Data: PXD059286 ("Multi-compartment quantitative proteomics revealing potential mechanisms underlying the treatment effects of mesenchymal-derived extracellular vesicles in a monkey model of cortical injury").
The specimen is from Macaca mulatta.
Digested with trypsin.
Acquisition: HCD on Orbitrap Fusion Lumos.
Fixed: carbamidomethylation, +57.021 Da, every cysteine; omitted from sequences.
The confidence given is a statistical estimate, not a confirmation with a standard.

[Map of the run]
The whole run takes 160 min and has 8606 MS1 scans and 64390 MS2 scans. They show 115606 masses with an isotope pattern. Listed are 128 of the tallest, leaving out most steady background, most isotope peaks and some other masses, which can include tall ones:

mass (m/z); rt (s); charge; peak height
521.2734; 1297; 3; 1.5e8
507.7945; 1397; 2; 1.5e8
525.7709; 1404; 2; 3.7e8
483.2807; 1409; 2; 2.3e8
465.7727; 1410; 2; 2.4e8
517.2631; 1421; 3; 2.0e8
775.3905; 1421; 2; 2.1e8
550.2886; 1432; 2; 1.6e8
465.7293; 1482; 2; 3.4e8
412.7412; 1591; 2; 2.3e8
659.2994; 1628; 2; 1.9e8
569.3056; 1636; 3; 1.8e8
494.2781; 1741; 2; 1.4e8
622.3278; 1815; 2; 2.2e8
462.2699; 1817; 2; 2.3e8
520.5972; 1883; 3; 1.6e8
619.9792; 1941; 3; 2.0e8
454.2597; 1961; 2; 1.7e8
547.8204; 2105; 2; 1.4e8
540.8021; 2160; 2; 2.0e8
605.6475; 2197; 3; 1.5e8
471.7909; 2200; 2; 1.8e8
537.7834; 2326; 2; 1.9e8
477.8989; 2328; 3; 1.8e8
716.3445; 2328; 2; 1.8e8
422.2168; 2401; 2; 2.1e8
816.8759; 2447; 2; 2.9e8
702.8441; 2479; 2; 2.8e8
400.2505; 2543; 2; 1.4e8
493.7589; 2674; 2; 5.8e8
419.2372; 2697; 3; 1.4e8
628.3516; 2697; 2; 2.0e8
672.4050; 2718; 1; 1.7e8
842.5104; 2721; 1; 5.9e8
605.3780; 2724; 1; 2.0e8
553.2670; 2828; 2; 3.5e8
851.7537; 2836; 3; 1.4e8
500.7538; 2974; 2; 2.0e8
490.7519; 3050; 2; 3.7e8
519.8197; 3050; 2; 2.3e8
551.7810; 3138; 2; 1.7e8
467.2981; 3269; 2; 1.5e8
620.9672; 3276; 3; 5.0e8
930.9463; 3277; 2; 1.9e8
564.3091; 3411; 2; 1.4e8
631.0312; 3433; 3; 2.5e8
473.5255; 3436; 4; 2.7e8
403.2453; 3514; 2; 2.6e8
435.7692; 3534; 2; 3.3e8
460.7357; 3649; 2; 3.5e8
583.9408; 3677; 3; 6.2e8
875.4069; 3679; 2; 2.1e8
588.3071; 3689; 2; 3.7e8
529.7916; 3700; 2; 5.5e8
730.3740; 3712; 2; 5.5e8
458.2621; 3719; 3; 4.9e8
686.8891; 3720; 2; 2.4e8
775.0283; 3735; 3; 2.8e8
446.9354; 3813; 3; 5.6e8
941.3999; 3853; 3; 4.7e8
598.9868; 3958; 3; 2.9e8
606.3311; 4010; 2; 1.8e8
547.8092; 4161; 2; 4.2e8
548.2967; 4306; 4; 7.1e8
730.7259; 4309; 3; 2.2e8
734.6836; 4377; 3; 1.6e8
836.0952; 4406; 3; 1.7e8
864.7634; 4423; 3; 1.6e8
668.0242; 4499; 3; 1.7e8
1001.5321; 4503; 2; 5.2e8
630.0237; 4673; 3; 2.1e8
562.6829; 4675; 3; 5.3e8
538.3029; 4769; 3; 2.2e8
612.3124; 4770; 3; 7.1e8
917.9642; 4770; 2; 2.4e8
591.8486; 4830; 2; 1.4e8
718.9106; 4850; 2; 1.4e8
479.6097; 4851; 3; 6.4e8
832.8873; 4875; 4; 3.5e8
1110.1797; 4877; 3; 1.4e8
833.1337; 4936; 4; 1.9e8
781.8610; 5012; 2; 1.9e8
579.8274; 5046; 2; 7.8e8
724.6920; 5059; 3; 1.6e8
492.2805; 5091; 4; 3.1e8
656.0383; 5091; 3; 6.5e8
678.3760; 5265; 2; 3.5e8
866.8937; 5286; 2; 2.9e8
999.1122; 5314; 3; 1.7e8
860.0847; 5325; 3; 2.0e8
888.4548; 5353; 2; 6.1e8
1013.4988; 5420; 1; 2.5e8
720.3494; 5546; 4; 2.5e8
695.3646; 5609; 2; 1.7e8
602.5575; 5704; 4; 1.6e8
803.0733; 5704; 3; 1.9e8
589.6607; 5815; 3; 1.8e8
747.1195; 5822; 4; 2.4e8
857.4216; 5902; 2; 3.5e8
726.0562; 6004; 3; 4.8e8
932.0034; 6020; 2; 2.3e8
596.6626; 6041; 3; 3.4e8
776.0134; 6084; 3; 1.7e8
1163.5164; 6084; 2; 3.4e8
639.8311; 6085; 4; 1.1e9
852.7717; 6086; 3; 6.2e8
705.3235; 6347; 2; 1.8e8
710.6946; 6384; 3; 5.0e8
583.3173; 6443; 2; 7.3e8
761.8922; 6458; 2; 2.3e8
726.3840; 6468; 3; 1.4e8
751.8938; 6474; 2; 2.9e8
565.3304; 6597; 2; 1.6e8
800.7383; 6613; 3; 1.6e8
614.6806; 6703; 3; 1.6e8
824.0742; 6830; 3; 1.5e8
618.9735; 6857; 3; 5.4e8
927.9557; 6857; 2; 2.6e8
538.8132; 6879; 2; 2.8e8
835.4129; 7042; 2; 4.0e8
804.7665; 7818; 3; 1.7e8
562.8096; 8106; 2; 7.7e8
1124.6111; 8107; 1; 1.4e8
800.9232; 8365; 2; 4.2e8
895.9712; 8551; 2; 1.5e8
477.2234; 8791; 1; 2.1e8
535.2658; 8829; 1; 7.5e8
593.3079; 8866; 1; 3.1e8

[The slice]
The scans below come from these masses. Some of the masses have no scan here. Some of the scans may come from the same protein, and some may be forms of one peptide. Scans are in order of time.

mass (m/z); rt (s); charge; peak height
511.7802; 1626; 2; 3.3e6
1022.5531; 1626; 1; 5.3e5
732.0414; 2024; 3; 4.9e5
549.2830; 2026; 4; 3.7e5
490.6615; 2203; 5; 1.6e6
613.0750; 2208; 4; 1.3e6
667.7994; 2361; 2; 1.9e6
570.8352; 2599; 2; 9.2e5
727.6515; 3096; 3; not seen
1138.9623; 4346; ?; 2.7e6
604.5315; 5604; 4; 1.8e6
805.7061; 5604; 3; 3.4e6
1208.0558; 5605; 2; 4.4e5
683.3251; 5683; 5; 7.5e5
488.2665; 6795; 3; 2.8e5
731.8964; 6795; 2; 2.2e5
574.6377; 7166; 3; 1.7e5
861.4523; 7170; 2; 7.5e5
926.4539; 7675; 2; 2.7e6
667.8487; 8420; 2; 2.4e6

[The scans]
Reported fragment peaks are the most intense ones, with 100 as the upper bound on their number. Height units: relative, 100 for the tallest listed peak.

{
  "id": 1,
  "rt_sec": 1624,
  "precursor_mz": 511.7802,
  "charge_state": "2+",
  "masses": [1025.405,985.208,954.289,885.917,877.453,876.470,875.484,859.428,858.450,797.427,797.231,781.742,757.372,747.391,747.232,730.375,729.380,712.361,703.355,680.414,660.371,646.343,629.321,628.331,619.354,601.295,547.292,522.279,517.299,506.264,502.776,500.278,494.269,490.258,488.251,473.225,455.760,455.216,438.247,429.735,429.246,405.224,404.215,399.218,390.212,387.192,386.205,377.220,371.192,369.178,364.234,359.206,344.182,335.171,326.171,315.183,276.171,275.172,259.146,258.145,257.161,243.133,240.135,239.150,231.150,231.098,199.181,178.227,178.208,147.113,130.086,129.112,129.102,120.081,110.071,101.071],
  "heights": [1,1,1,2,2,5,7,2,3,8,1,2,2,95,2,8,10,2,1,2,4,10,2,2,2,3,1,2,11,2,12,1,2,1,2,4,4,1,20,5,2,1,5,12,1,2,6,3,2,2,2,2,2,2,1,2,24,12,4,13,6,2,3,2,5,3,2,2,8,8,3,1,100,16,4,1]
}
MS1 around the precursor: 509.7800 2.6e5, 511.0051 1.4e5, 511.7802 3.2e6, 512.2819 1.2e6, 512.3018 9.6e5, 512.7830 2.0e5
Proposed sequence: FKTELEQK - 0.99
Ions assigned: [(147.11, "y1"), (275.17, "y2"), (404.22, "y3"), (517.30, "y4"), (646.34, "y5"), (747.39, "y6"), (875.48, "y7"), (438.25, "y7^2"), (276.17, "b2"), (377.22, "b3"), (506.26, "b4"), (129.10, "y1-H2O"), (130.09, "y1-NH3"), (257.16, "y2-H2O"), (258.15, "y2-NH3"), (386.21, "y3-H2O"), (387.19, "y3-NH3"), (500.28, "y4-NH3"), (628.33, "y5-H2O"), (629.32, "y5-NH3"), (729.38, "y6-H2O"), (429.25, "y7-H2O^2"), (429.74, "y7-NH3^2"), (259.15, "b2-NH3"), (359.21, "b3-H2O"), (488.25, "b4-H2O"), (730.38, "b6-H2O"), (859.43, "b7-NH3"), (502.78, "p-H2O^2"), (231.10, "internal-TE"), (243.13, "internal-EL"), (326.17, "internal-TEL-H2O"), (344.18, "internal-TEL"), (371.19, "internal-LEQ"), (473.23, "internal-TELE"), (101.07, "immonium Q"), (120.08, "immonium F")]

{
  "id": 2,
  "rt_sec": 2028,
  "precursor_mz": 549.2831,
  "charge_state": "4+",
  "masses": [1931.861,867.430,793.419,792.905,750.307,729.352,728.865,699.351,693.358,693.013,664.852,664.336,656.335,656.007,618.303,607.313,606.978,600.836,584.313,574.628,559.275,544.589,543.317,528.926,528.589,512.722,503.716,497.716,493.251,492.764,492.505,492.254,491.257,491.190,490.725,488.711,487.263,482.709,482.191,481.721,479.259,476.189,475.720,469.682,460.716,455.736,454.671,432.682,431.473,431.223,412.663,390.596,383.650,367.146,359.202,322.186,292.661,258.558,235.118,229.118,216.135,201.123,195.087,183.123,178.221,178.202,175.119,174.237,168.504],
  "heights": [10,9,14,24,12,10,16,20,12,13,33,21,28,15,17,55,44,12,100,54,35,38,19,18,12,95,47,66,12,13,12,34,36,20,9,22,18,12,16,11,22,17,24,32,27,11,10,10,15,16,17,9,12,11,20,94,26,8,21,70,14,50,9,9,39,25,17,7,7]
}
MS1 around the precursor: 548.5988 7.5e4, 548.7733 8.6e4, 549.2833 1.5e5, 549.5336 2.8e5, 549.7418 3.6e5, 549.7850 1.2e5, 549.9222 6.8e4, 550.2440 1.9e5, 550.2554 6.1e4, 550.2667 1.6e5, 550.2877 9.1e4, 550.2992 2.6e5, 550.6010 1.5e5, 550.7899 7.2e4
Proposed sequence: VEFPHKEPLCSASKPGAPSR - 0.99
Ions assigned: [(175.12, "y1"), (359.20, "y3"), (487.26, "y5"), (584.31, "y6"), (292.66, "y6^2"), (479.26, "y10^2"), (559.28, "y11^2"), (664.34, "y13^2"), (728.87, "y14^2"), (792.91, "y15^2"), (574.63, "y16^3"), (606.98, "y17^3"), (656.01, "y18^3"), (492.25, "y18^4"), (229.12, "b2"), (867.43, "b7"), (201.12, "a2"), (492.51, "y18^4 iso1"), (607.31, "y17^3 iso1")]

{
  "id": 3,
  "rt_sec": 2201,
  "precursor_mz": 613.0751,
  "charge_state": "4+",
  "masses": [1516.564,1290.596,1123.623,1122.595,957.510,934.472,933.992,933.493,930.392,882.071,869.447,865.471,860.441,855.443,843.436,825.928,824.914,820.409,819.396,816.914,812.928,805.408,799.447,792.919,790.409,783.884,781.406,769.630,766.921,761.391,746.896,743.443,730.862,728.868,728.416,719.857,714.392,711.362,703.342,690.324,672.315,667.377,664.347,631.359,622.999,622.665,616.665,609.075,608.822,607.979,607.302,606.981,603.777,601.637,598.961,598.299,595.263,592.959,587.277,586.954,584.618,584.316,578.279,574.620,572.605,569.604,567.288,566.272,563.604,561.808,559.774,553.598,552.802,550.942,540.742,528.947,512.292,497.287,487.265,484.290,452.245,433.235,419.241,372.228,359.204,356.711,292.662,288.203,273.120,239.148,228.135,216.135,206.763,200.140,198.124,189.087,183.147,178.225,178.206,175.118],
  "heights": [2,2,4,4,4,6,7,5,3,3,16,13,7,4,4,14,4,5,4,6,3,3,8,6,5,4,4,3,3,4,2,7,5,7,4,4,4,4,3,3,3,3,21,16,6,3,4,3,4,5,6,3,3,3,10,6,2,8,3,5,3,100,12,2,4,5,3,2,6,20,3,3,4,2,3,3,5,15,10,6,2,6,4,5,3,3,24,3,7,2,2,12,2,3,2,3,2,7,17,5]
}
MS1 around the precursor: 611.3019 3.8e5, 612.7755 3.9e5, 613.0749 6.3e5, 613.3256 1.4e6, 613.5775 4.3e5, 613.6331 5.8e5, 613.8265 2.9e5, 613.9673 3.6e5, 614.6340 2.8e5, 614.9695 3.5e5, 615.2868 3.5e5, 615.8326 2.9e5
Against scan 2, this peptide measures about 255.17 Da heavier. The peaks in common include that scan's y3, y5, y6, y6^2, y13^2, y14^2, y15^2 and y17^3. Moved by the same mass: that scan's b2 to 484.29 (b4 here), b7 to 1122.60 (b9 here).
Proposed sequence: VRVEFPHKEPLCSASKPGAPSR - 0.99
Ions assigned: [(175.12, "y1"), (359.20, "y3"), (487.27, "y5"), (584.32, "y6"), (292.66, "y6^2"), (356.71, "y7^2"), (799.45, "y8"), (957.51, "y10"), (664.35, "y13^2"), (728.87, "y14^2"), (792.92, "y15^2"), (528.95, "y15^3"), (606.98, "y17^3"), (484.29, "b4"), (631.36, "b5"), (728.42, "b6"), (865.47, "b7"), (433.24, "b7^2"), (497.29, "b8^2"), (1122.60, "b9"), (561.81, "b9^2"), (746.90, "b12^2"), (790.41, "b13^2"), (825.93, "b14^2"), (869.45, "b15^2"), (933.49, "b16^2"), (622.67, "b16^3"), (567.29, "y6-NH3"), (607.30, "y12-NH3^2"), (719.86, "y14-H2O^2"), (239.15, "b2-NH3"), (552.80, "b9-H2O^2"), (781.41, "b13-H2O^2"), (816.91, "b14-H2O^2"), (860.44, "b15-H2O^2"), (608.82, "p-NH3^4"), (198.12, "internal-SK-H2O"), (216.14, "internal-SK"), (609.08, "p-NH3^4 iso1"), (623.00, "b16^3 iso1"), (933.99, "b16^2 iso1")]

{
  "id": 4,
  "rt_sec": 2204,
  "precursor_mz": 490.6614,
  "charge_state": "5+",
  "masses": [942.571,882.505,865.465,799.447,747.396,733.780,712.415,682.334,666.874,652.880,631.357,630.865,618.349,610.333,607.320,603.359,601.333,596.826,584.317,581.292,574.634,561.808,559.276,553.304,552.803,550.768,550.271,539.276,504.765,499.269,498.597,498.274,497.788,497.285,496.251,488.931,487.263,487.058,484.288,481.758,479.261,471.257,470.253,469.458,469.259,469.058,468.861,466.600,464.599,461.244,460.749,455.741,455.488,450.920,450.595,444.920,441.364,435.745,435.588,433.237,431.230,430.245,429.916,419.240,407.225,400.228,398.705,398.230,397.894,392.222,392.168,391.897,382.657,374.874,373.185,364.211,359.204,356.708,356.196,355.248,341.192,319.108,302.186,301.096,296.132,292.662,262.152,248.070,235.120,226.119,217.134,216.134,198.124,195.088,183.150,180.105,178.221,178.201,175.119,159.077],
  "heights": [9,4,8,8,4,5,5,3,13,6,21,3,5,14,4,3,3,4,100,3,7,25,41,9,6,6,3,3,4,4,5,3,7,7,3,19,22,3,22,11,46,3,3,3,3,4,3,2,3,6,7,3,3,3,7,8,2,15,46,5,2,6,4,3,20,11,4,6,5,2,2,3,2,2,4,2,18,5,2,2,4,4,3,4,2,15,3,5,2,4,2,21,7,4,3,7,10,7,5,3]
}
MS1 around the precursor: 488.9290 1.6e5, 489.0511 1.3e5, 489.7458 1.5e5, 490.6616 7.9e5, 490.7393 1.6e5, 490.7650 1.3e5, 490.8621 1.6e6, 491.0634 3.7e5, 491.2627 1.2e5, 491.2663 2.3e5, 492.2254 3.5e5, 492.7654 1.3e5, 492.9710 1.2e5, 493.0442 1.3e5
The same neutral mass as scan 3, in a different charge state and at about the same time. The peaks in common include that scan's b9^2, y1, y3, y5, y6, y6^2, y7^2 and y8.
Proposed sequence: VRVEFPHKEPLCSASKPGAPSR - 0.99
Ions assigned: [(175.12, "y1"), (262.15, "y2"), (359.20, "y3"), (180.11, "y3^2"), (430.25, "y4"), (487.26, "y5"), (584.32, "y6"), (292.66, "y6^2"), (712.42, "y7"), (356.71, "y7^2"), (799.45, "y8"), (400.23, "y8^2"), (435.75, "y9^2"), (479.26, "y10^2"), (559.28, "y11^2"), (373.19, "y11^3"), (574.63, "y16^3"), (355.25, "b3"), (484.29, "b4"), (631.36, "b5"), (865.47, "b7"), (433.24, "b7^2"), (497.29, "b8^2"), (561.81, "b9^2"), (374.87, "b9^3"), (610.33, "b10^2"), (407.23, "b10^3"), (666.87, "b11^2"), (444.92, "b11^3"), (341.19, "y3-H2O"), (469.26, "y5-H2O"), (470.25, "y10-H2O^2"), (550.27, "y11-H2O^2"), (550.77, "y11-NH3^2"), (356.20, "b6-NH3^2"), (552.80, "b9-H2O^2"), (601.33, "b10-H2O^2"), (603.36, "a5"), (487.06, "p-H2O^5"), (159.08, "internal-SA"), (198.12, "internal-SK-H2O"), (216.13, "internal-SK"), (226.12, "internal-PGA"), (235.12, "internal-PH"), (248.07, "internal-CS"), (301.10, "internal-CSA-H2O"), (319.11, "internal-CSA"), (497.79, "b8^2 iso1")]

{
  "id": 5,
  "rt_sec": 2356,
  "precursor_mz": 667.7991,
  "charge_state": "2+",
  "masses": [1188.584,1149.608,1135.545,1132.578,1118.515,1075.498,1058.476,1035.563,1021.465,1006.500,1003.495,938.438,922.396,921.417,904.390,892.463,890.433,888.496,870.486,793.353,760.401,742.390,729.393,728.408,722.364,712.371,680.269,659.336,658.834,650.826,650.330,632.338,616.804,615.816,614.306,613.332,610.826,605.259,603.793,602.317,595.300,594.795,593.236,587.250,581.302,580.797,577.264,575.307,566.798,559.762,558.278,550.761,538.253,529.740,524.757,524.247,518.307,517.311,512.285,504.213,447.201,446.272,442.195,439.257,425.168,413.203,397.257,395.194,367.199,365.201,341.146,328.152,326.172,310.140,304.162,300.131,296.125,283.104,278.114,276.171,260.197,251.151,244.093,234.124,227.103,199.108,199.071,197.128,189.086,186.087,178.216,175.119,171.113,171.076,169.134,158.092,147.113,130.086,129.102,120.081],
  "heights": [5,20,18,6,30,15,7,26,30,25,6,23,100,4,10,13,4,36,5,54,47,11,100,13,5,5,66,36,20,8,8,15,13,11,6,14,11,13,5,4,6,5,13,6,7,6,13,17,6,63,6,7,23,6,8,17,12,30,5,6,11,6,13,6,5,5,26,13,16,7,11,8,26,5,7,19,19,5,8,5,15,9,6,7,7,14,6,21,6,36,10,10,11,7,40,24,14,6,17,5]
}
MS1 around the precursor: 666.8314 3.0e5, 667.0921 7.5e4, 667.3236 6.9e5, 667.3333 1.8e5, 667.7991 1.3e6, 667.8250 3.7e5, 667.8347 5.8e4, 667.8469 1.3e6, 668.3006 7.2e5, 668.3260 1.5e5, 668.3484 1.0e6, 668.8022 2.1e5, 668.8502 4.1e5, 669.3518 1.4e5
Proposed sequence: ESPVELSCEER - 0.99
Ions assigned: [(175.12, "y1"), (304.16, "y2"), (593.24, "y4"), (680.27, "y5"), (793.35, "y6"), (922.40, "y7"), (1021.47, "y8"), (1118.52, "y9"), (559.76, "y9^2"), (413.20, "b4"), (158.09, "y1-NH3"), (904.39, "y7-H2O"), (550.76, "y9-H2O^2"), (199.07, "b2-H2O"), (296.13, "b3-H2O"), (395.19, "b4-H2O"), (189.09, "a2"), (326.17, "internal-PVE"), (439.26, "internal-PVEL")]
Likely also present: NANFKFTDHLK, 2+, precursor 667.85. Ions: y1 147.11, b2 186.09, y2 260.20, b3 300.13, y3 397.26, b4 447.20, y4 512.29, y5 613.33, b6 722.36, y6 760.40, y7 888.50, b8 938.44, y8 1035.56, b9 1075.50, y9 1149.61, b10 1188.58

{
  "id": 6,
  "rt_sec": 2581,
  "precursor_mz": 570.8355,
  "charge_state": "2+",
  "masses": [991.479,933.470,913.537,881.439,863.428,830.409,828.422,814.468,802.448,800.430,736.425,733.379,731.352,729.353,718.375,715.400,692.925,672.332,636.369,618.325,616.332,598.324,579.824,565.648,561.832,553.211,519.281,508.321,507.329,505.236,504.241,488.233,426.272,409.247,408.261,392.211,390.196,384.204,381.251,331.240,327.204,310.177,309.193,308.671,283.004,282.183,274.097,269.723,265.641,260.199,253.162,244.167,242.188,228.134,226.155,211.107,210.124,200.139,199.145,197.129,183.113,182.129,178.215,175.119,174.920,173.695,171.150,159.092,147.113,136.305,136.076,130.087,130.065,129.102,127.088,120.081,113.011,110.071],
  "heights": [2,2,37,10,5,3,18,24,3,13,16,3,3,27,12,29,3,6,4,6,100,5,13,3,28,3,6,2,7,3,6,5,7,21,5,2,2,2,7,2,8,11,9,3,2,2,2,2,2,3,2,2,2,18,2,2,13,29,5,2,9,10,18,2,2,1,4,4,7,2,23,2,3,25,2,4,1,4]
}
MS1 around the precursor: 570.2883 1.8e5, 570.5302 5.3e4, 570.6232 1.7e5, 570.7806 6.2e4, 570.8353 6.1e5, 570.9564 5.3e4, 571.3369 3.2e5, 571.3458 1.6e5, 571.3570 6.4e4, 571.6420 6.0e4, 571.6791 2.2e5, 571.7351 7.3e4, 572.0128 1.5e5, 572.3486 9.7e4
Proposed sequence: QVVVVPPTSSK - 0.99
Ions assigned: [(147.11, "y1"), (519.28, "y5"), (616.33, "y6"), (308.67, "y6^2"), (715.40, "y7"), (814.47, "y8"), (913.54, "y9"), (228.13, "b2"), (327.20, "b3"), (426.27, "b4"), (129.10, "y1-H2O"), (130.09, "y1-NH3"), (598.32, "y6-H2O"), (210.12, "b2-H2O"), (211.11, "b2-NH3"), (309.19, "b3-H2O"), (310.18, "b3-NH3"), (408.26, "b4-H2O"), (409.25, "b4-NH3"), (507.33, "b5-H2O"), (200.14, "a2"), (561.83, "p-H2O^2"), (171.15, "internal-VV-CO"), (197.13, "internal-VP"), (199.15, "internal-VV")]

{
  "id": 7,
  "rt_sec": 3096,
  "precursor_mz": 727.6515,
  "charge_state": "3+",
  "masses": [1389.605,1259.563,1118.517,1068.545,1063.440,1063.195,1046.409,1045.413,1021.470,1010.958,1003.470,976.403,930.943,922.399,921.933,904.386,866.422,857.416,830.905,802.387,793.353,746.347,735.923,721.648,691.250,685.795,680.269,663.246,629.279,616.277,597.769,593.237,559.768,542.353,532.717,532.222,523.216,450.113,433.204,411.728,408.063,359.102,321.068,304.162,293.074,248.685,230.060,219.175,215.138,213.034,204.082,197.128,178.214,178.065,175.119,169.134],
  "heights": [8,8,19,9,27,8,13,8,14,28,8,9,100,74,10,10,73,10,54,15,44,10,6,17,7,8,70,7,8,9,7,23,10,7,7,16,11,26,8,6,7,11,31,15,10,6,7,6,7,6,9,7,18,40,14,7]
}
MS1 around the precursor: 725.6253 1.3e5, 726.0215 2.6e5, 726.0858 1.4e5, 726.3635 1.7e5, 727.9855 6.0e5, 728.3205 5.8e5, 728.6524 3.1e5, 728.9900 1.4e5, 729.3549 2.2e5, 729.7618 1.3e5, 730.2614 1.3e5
Compared with scan 5, the neutral mass is about 846.35 Da heavier. The peaks in common include scan 5's y2, y4, y5, y6, y7, y8, y9 and y9^2. Moved by the same mass: scan 5's b4 to 1259.56 (b11 here).
Proposed sequence: CCEAGLRESPVELSCEER - 0.99
Ions assigned: [(175.12, "y1"), (304.16, "y2"), (433.20, "y3"), (593.24, "y4"), (680.27, "y5"), (793.35, "y6"), (922.40, "y7"), (1021.47, "y8"), (1118.52, "y9"), (559.77, "y9^2"), (802.39, "y13^2"), (830.91, "y14^2"), (866.42, "y15^2"), (930.94, "y16^2"), (1010.96, "y17^2"), (321.07, "b2"), (450.11, "b3"), (691.25, "b6"), (976.40, "b8"), (1063.44, "b9"), (532.22, "b9^2"), (1259.56, "b11"), (663.25, "y5-NH3"), (904.39, "y7-H2O"), (1003.47, "y8-H2O"), (857.42, "y15-H2O^2"), (921.93, "y16-H2O^2"), (1045.41, "b9-H2O"), (1046.41, "b9-NH3"), (523.22, "b9-H2O^2"), (685.80, "b12-H2O^2"), (293.07, "a2"), (721.65, "p-H2O^3"), (169.13, "internal-PV-CO"), (197.13, "internal-PV")]

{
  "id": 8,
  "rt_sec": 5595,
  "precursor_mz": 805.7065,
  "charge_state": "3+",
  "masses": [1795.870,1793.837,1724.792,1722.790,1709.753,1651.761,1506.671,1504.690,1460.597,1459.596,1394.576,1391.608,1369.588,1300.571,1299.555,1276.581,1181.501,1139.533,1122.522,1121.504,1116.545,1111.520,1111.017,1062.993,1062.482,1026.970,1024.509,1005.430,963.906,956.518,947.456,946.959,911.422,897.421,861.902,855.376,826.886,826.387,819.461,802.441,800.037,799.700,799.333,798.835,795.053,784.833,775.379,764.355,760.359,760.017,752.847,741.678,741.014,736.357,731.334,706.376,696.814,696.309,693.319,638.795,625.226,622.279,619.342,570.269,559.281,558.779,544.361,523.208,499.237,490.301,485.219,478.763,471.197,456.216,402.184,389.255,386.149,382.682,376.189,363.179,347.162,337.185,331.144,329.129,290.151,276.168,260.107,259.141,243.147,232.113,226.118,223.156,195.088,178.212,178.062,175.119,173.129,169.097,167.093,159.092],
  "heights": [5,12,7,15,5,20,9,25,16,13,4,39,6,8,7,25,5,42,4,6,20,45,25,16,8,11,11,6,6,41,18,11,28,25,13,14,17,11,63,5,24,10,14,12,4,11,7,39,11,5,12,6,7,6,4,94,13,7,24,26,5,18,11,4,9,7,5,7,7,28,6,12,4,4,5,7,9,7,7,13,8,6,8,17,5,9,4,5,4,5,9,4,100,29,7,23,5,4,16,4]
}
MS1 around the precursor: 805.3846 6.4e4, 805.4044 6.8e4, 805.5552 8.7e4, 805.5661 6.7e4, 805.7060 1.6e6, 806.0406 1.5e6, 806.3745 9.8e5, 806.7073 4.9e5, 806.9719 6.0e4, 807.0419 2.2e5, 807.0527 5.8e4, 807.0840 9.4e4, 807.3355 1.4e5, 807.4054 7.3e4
Proposed sequence: HGPACVAAFLDCCHLSETLTR - 0.99
Ions assigned: [(175.12, "y1"), (276.17, "y2"), (389.26, "y3"), (490.30, "y4"), (619.34, "y5"), (706.38, "y6"), (819.46, "y7"), (956.52, "y8"), (478.76, "y8^2"), (1116.55, "y9"), (558.78, "y9^2"), (1276.58, "y10"), (638.80, "y10^2"), (1391.61, "y11"), (696.31, "y11^2"), (1504.69, "y12"), (752.85, "y12^2"), (1651.76, "y13"), (826.39, "y13^2"), (1722.79, "y14"), (861.90, "y14^2"), (1793.84, "y15"), (897.42, "y15^2"), (946.96, "y16^2"), (1026.97, "y17^2"), (1062.48, "y18^2"), (1111.02, "y19^2"), (741.01, "y19^3"), (760.02, "y20^3"), (195.09, "b2"), (363.18, "b4"), (523.21, "b5"), (622.28, "b6"), (693.32, "b7"), (347.16, "b7^2"), (764.36, "b8"), (382.68, "b8^2"), (911.42, "b9"), (456.22, "b9^2"), (1024.51, "b10"), (1139.53, "b11"), (570.27, "b11^2"), (1299.56, "b12"), (1459.60, "b13"), (798.84, "b14^2"), (1709.75, "b15"), (855.38, "b15^2"), (259.14, "y2-NH3"), (802.44, "y7-NH3"), (167.09, "a2"), (736.36, "a8"), (799.70, "p-H2O^3"), (800.04, "p-NH3^3"), (169.10, "internal-PA"), (226.12, "internal-GPA"), (232.11, "internal-CV-CO"), (260.11, "internal-CV"), (290.15, "internal-AAF"), (329.13, "internal-PAC"), (331.14, "internal-ACV"), (376.19, "internal-FLD"), (386.15, "internal-GPAC"), (402.18, "internal-ACVA"), (499.24, "internal-PACVA"), (559.28, "y9^2 iso1"), (799.33, "b14^2 iso1"), (826.89, "y13^2 iso1"), (947.46, "y16^2 iso1"), (1111.52, "y19^2 iso1"), (1460.60, "b13 iso1")]

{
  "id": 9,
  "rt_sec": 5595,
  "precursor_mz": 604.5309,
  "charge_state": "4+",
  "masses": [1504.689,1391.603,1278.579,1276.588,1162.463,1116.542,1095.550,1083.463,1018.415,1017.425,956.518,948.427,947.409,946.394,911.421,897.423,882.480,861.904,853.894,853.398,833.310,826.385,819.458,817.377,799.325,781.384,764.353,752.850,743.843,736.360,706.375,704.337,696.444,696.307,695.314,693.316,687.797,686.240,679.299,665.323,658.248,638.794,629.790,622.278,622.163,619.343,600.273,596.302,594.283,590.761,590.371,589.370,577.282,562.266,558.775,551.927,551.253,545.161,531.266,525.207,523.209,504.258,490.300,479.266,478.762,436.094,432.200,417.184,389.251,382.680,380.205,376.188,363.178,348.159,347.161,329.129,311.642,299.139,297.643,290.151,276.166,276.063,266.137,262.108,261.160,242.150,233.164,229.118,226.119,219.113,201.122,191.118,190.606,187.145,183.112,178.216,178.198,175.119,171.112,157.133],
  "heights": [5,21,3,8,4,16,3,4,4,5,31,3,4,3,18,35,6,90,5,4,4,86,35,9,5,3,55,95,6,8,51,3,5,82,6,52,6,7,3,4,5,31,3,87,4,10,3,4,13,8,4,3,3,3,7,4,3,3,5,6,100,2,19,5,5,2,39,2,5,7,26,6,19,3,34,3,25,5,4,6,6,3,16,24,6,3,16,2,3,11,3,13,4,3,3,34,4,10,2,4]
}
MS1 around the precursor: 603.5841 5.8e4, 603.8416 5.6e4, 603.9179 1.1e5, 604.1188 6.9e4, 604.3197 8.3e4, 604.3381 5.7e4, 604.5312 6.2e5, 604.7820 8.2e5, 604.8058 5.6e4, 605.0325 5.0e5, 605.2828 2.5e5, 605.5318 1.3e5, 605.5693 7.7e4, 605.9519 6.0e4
The same neutral mass as scan 8, in a different charge state and at about the same time. Recurring here: scan 8's y10^2, y11, y11^2, y12, y12^2, y13^2, y14^2 and y15^2.
Proposed sequence: HGPACVAAFLDCCHLSETLTR - 0.99
Ions assigned: [(175.12, "y1"), (276.17, "y2"), (389.25, "y3"), (490.30, "y4"), (619.34, "y5"), (706.38, "y6"), (819.46, "y7"), (956.52, "y8"), (478.76, "y8^2"), (1116.54, "y9"), (558.78, "y9^2"), (1276.59, "y10"), (638.79, "y10^2"), (1391.60, "y11"), (696.31, "y11^2"), (1504.69, "y12"), (752.85, "y12^2"), (826.39, "y13^2"), (551.25, "y13^3"), (861.90, "y14^2"), (897.42, "y15^2"), (363.18, "b4"), (523.21, "b5"), (262.11, "b5^2"), (622.28, "b6"), (311.64, "b6^2"), (693.32, "b7"), (347.16, "b7^2"), (764.35, "b8"), (382.68, "b8^2"), (911.42, "b9"), (629.79, "y10-H2O^2"), (687.80, "y11-NH3^2"), (743.84, "y12-H2O^2"), (817.38, "y13-H2O^2"), (594.28, "a6"), (665.32, "a7"), (736.36, "a8"), (600.27, "p-NH3^4"), (171.11, "internal-VA"), (183.11, "internal-LS-H2O"), (191.12, "internal-AF-CO"), (201.12, "internal-LS"), (219.11, "internal-AF"), (226.12, "internal-GPA"), (229.12, "internal-LD"), (233.16, "internal-FL-CO"), (242.15, "internal-VAA"), (261.16, "internal-FL"), (276.06, "internal-DC"), (290.15, "internal-AAF"), (329.13, "internal-PAC"), (376.19, "internal-FLD"), (436.09, "internal-DCC"), (479.27, "y8^2 iso1")]

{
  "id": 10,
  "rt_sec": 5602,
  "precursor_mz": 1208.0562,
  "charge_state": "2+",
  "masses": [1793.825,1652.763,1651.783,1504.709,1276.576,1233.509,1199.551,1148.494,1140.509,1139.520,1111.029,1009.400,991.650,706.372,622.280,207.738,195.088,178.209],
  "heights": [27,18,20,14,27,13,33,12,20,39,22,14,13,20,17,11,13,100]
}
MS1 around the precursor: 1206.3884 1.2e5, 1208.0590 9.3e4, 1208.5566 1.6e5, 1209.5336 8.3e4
The same neutral mass as scan 8, at another charge and at about the same time. The peaks in common include scan 8's b6, b11, y6, y10, y12, y13, y15 and y19^2.
Proposed sequence: HGPACVAAFLDCCHLSETLTR - 0.90
Ions assigned: [(706.37, "y6"), (1276.58, "y10"), (1504.71, "y12"), (1651.78, "y13"), (1793.83, "y15"), (1111.03, "y19^2"), (195.09, "b2"), (622.28, "b6"), (1139.52, "b11"), (1199.55, "p-NH3^2")]

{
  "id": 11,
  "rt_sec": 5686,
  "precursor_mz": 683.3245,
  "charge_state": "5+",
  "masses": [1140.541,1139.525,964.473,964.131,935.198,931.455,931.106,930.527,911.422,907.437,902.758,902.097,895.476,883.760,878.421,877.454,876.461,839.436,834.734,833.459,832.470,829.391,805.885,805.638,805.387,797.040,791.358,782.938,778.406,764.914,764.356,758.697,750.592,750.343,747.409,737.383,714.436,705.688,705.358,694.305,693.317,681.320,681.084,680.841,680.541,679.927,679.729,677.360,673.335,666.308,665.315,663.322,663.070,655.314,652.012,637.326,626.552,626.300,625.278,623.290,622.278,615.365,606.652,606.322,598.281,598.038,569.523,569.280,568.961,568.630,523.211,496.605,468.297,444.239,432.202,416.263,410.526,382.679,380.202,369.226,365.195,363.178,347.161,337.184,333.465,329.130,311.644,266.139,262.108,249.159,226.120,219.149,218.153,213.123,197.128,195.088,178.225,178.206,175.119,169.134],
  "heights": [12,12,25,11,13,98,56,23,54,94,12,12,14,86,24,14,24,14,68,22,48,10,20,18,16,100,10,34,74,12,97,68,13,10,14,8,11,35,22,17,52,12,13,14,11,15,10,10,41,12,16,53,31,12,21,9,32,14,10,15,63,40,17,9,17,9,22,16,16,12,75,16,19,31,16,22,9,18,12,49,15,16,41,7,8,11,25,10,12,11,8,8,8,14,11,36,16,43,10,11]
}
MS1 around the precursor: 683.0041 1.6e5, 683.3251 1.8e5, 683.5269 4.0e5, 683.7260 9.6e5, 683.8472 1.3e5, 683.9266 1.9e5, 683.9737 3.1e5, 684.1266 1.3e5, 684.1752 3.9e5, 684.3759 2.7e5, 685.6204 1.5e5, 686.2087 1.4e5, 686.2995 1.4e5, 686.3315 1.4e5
Compared with scan 10, this peptide measures about 997.49 Da heavier. Recurring here: scan 10's b2, b6 and b11.
Proposed sequence: HGPACVAAFLDCCHLSETLTREAREDQLR - 0.99
Ions assigned: [(175.12, "y1"), (416.26, "y3"), (444.24, "y7^2"), (496.61, "y12^3"), (568.63, "y14^3"), (606.32, "y15^3"), (652.01, "y16^3"), (705.36, "y17^3"), (758.70, "y18^3"), (797.04, "y19^3"), (834.73, "y20^3"), (883.76, "y21^3"), (907.44, "y22^3"), (931.11, "y23^3"), (964.13, "y24^3"), (195.09, "b2"), (363.18, "b4"), (523.21, "b5"), (262.11, "b5^2"), (622.28, "b6"), (311.64, "b6^2"), (693.32, "b7"), (347.16, "b7^2"), (764.36, "b8"), (382.68, "b8^2"), (911.42, "b9"), (1139.53, "b11"), (679.73, "p-H2O^5"), (679.93, "p-NH3^5"), (226.12, "internal-GPA"), (329.13, "internal-PAC"), (568.96, "y14^3 iso1"), (606.65, "y15^3 iso1"), (705.69, "y17^3 iso1"), (964.47, "y24^3 iso1")]

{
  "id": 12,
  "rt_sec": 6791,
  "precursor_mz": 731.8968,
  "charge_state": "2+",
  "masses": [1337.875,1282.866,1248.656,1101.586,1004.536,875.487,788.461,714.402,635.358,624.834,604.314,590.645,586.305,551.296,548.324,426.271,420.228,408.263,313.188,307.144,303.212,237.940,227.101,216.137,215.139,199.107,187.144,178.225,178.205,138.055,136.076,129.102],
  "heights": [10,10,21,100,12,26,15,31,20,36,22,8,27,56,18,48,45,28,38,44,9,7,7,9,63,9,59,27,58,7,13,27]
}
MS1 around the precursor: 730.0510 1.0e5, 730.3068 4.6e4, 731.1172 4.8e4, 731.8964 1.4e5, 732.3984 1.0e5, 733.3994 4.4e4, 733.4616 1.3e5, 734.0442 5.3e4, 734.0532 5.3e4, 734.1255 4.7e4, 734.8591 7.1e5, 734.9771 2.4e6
Proposed sequence: TLFPESWLWRK - 0.99
Ions assigned: [(303.21, "y2"), (788.46, "y5"), (875.49, "y6"), (1004.54, "y7"), (1101.59, "y8"), (551.30, "y8^2"), (1248.66, "y9"), (624.83, "y9^2"), (215.14, "b2"), (129.10, "y1-H2O"), (187.14, "a2"), (199.11, "internal-PE-CO"), (227.10, "internal-PE")]

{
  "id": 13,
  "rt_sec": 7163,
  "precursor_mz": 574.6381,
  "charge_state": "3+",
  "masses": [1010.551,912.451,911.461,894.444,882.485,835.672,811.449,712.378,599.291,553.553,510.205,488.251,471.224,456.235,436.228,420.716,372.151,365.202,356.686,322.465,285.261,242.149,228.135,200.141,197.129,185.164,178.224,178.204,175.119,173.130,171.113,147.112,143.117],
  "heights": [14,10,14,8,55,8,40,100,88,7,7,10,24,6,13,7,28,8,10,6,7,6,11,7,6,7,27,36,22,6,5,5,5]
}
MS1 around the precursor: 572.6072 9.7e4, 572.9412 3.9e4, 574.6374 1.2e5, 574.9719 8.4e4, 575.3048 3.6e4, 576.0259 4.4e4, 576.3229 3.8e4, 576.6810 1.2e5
Proposed sequence: NEQVQIQAVLYNFR - 0.99
Ions assigned: [(175.12, "y1"), (436.23, "y3"), (599.29, "y4"), (712.38, "y5"), (356.69, "y5^2"), (811.45, "y6"), (882.49, "y7"), (1010.55, "y8"), (372.15, "b3"), (471.22, "b4"), (911.46, "b8"), (894.44, "b8-NH3"), (143.12, "internal-AV-CO"), (171.11, "internal-AV"), (200.14, "internal-QV-CO"), (228.14, "internal-QV"), (242.15, "internal-QI")]

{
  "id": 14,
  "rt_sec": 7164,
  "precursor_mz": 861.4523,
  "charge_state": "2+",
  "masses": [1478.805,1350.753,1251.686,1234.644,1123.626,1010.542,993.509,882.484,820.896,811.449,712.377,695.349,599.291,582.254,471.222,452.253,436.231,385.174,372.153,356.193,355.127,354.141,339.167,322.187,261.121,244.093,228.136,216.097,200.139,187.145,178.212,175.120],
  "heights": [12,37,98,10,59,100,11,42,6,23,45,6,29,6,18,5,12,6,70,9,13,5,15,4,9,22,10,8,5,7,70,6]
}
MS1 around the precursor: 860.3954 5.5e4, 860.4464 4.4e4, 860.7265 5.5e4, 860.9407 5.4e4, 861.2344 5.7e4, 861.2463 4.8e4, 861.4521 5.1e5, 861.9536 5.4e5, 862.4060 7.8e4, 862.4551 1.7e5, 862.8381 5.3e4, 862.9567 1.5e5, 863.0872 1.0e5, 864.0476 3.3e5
Same neutral mass as scan 13, in a different charge state and at about the same time. Recurring here: scan 13's b3, b4, y1, y3, y4, y5, y6 and y7.
Proposed sequence: NEQVQIQAVLYNFR - 0.99
Ions assigned: [(175.12, "y1"), (322.19, "y2"), (436.23, "y3"), (599.29, "y4"), (712.38, "y5"), (811.45, "y6"), (882.48, "y7"), (1251.69, "y10"), (1350.75, "y11"), (1478.81, "y12"), (244.09, "b2"), (372.15, "b3"), (471.22, "b4"), (1010.54, "b9"), (1123.63, "b10"), (1234.64, "y10-NH3"), (354.14, "b3-H2O"), (355.13, "b3-NH3"), (582.25, "b5-NH3"), (993.51, "b9-NH3"), (216.10, "a2"), (200.14, "internal-QV-CO"), (228.14, "internal-QV"), (356.19, "internal-QVQ")]

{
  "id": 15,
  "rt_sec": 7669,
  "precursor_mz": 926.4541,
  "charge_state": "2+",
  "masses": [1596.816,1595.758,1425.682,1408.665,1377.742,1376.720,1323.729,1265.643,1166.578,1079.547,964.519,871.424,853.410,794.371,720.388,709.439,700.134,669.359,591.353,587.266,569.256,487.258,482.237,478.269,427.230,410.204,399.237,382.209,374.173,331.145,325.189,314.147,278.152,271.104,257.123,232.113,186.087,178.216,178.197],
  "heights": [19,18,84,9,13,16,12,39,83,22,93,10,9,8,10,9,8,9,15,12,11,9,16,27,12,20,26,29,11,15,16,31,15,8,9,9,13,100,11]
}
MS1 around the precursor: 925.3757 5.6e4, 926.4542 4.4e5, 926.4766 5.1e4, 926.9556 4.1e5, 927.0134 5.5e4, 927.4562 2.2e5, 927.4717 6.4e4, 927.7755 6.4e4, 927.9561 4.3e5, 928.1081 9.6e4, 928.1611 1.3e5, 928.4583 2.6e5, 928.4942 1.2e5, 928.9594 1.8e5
Proposed sequence: AGQGLCVSDPFELTVMK - 0.99
Ions assigned: [(278.15, "y2"), (478.27, "y4"), (591.35, "y5"), (720.39, "y6"), (964.52, "y8"), (1079.55, "y9"), (1166.58, "y10"), (1265.64, "y11"), (1425.68, "y12"), (1595.76, "y14"), (257.12, "b3"), (314.15, "b4"), (427.23, "b5"), (587.27, "b6"), (1408.67, "y12-NH3"), (853.41, "y15-H2O^2"), (410.20, "b5-NH3"), (569.26, "b6-H2O"), (399.24, "a5"), (186.09, "internal-GQ"), (331.15, "internal-GLC"), (374.17, "internal-PFE"), (487.26, "internal-PFEL")]

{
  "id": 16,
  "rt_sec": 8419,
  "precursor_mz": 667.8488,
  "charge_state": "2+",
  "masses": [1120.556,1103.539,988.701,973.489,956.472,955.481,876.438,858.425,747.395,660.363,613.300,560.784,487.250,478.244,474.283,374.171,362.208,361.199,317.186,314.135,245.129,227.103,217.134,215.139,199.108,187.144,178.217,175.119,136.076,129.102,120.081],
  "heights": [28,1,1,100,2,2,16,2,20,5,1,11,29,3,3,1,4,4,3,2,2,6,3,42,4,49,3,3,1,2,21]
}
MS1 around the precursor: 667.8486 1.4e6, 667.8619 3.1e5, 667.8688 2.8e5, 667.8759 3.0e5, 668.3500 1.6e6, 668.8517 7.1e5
Against scan 12, the neutral mass is about 128.10 Da lighter. The peaks in common include that scan's b2. Shifted by that mass: scan 12's y2 to 175.12 (y1 here), y5 to 660.36 (y4 here), y6 to 747.40 (y5 here), y7 to 876.44 (y6 here), y8 to 973.49 (y7 here).
Proposed sequence: TLFPESWLWR - 0.99
Ions assigned: [(175.12, "y1"), (361.20, "y2"), (474.28, "y3"), (660.36, "y4"), (747.40, "y5"), (876.44, "y6"), (973.49, "y7"), (487.25, "y7^2"), (1120.56, "y8"), (560.78, "y8^2"), (215.14, "b2"), (362.21, "b3"), (858.43, "y6-H2O"), (955.48, "y7-H2O"), (478.24, "y7-H2O^2"), (1103.54, "y8-NH3"), (187.14, "a2"), (199.11, "internal-PE-CO"), (217.13, "internal-FP-CO"), (227.10, "internal-PE"), (245.13, "internal-FP"), (314.14, "internal-PES"), (374.17, "internal-FPE"), (613.30, "internal-PESWL"), (120.08, "immonium F")]

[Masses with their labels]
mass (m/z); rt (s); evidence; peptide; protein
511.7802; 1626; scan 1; FKTELEQK; Complement C3 (A0A1D5QCC0)
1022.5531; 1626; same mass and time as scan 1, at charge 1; FKTELEQK; Complement C3 (A0A1D5QCC0)
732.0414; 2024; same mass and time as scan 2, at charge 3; VEFPHKEPLCSASKPGAPSR; Complement C3 (A0A1D5QCC0)
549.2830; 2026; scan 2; VEFPHKEPLCSASKPGAPSR; Complement C3 (A0A1D5QCC0)
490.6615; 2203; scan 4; VRVEFPHKEPLCSASKPGAPSR; Complement C3 (A0A1D5QCC0)
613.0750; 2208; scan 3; VRVEFPHKEPLCSASKPGAPSR; Complement C3 (A0A1D5QCC0)
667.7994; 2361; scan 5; ESPVELSCEER; Complement C3 (A0A1D5QCC0)
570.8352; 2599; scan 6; QVVVVPPTSSK; Complement C3 (A0A1D5QCC0)
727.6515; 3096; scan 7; CCEAGLRESPVELSCEER; Complement C3 (A0A1D5QCC0)
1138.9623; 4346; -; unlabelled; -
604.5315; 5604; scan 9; HGPACVAAFLDCCHLSETLTR; Complement C3 (A0A1D5QCC0)
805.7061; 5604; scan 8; HGPACVAAFLDCCHLSETLTR; Complement C3 (A0A1D5QCC0)
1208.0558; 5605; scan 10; HGPACVAAFLDCCHLSETLTR; Complement C3 (A0A1D5QCC0)
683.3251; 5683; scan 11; HGPACVAAFLDCCHLSETLTREAREDQLR; Complement C3 (A0A1D5QCC0)
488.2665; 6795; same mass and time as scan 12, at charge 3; TLFPESWLWRK; Complement C3 (A0A1D5QCC0)
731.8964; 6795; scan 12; TLFPESWLWRK; Complement C3 (A0A1D5QCC0)
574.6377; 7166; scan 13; NEQVQIQAVLYNFR; Complement C3 (A0A1D5QCC0)
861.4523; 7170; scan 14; NEQVQIQAVLYNFR; Complement C3 (A0A1D5QCC0)
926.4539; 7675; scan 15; AGQGLCVSDPFELTVMK; Complement C3 (A0A1D5QCC0)
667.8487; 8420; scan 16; TLFPESWLWR; Complement C3 (A0A1D5QCC0)

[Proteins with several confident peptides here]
- Scans 1, 2, 3, 4, 5, 6, 7, 8, 9, 10, 11, 12, 13, 14, 15 and 16: 12 peptides of Complement C3 (LOC714514, A0A1D5QCC0). These scans cover residues 778-803, 809-837, 859-869, 904-920, 935-948 and 954-986 of its 1747 residues.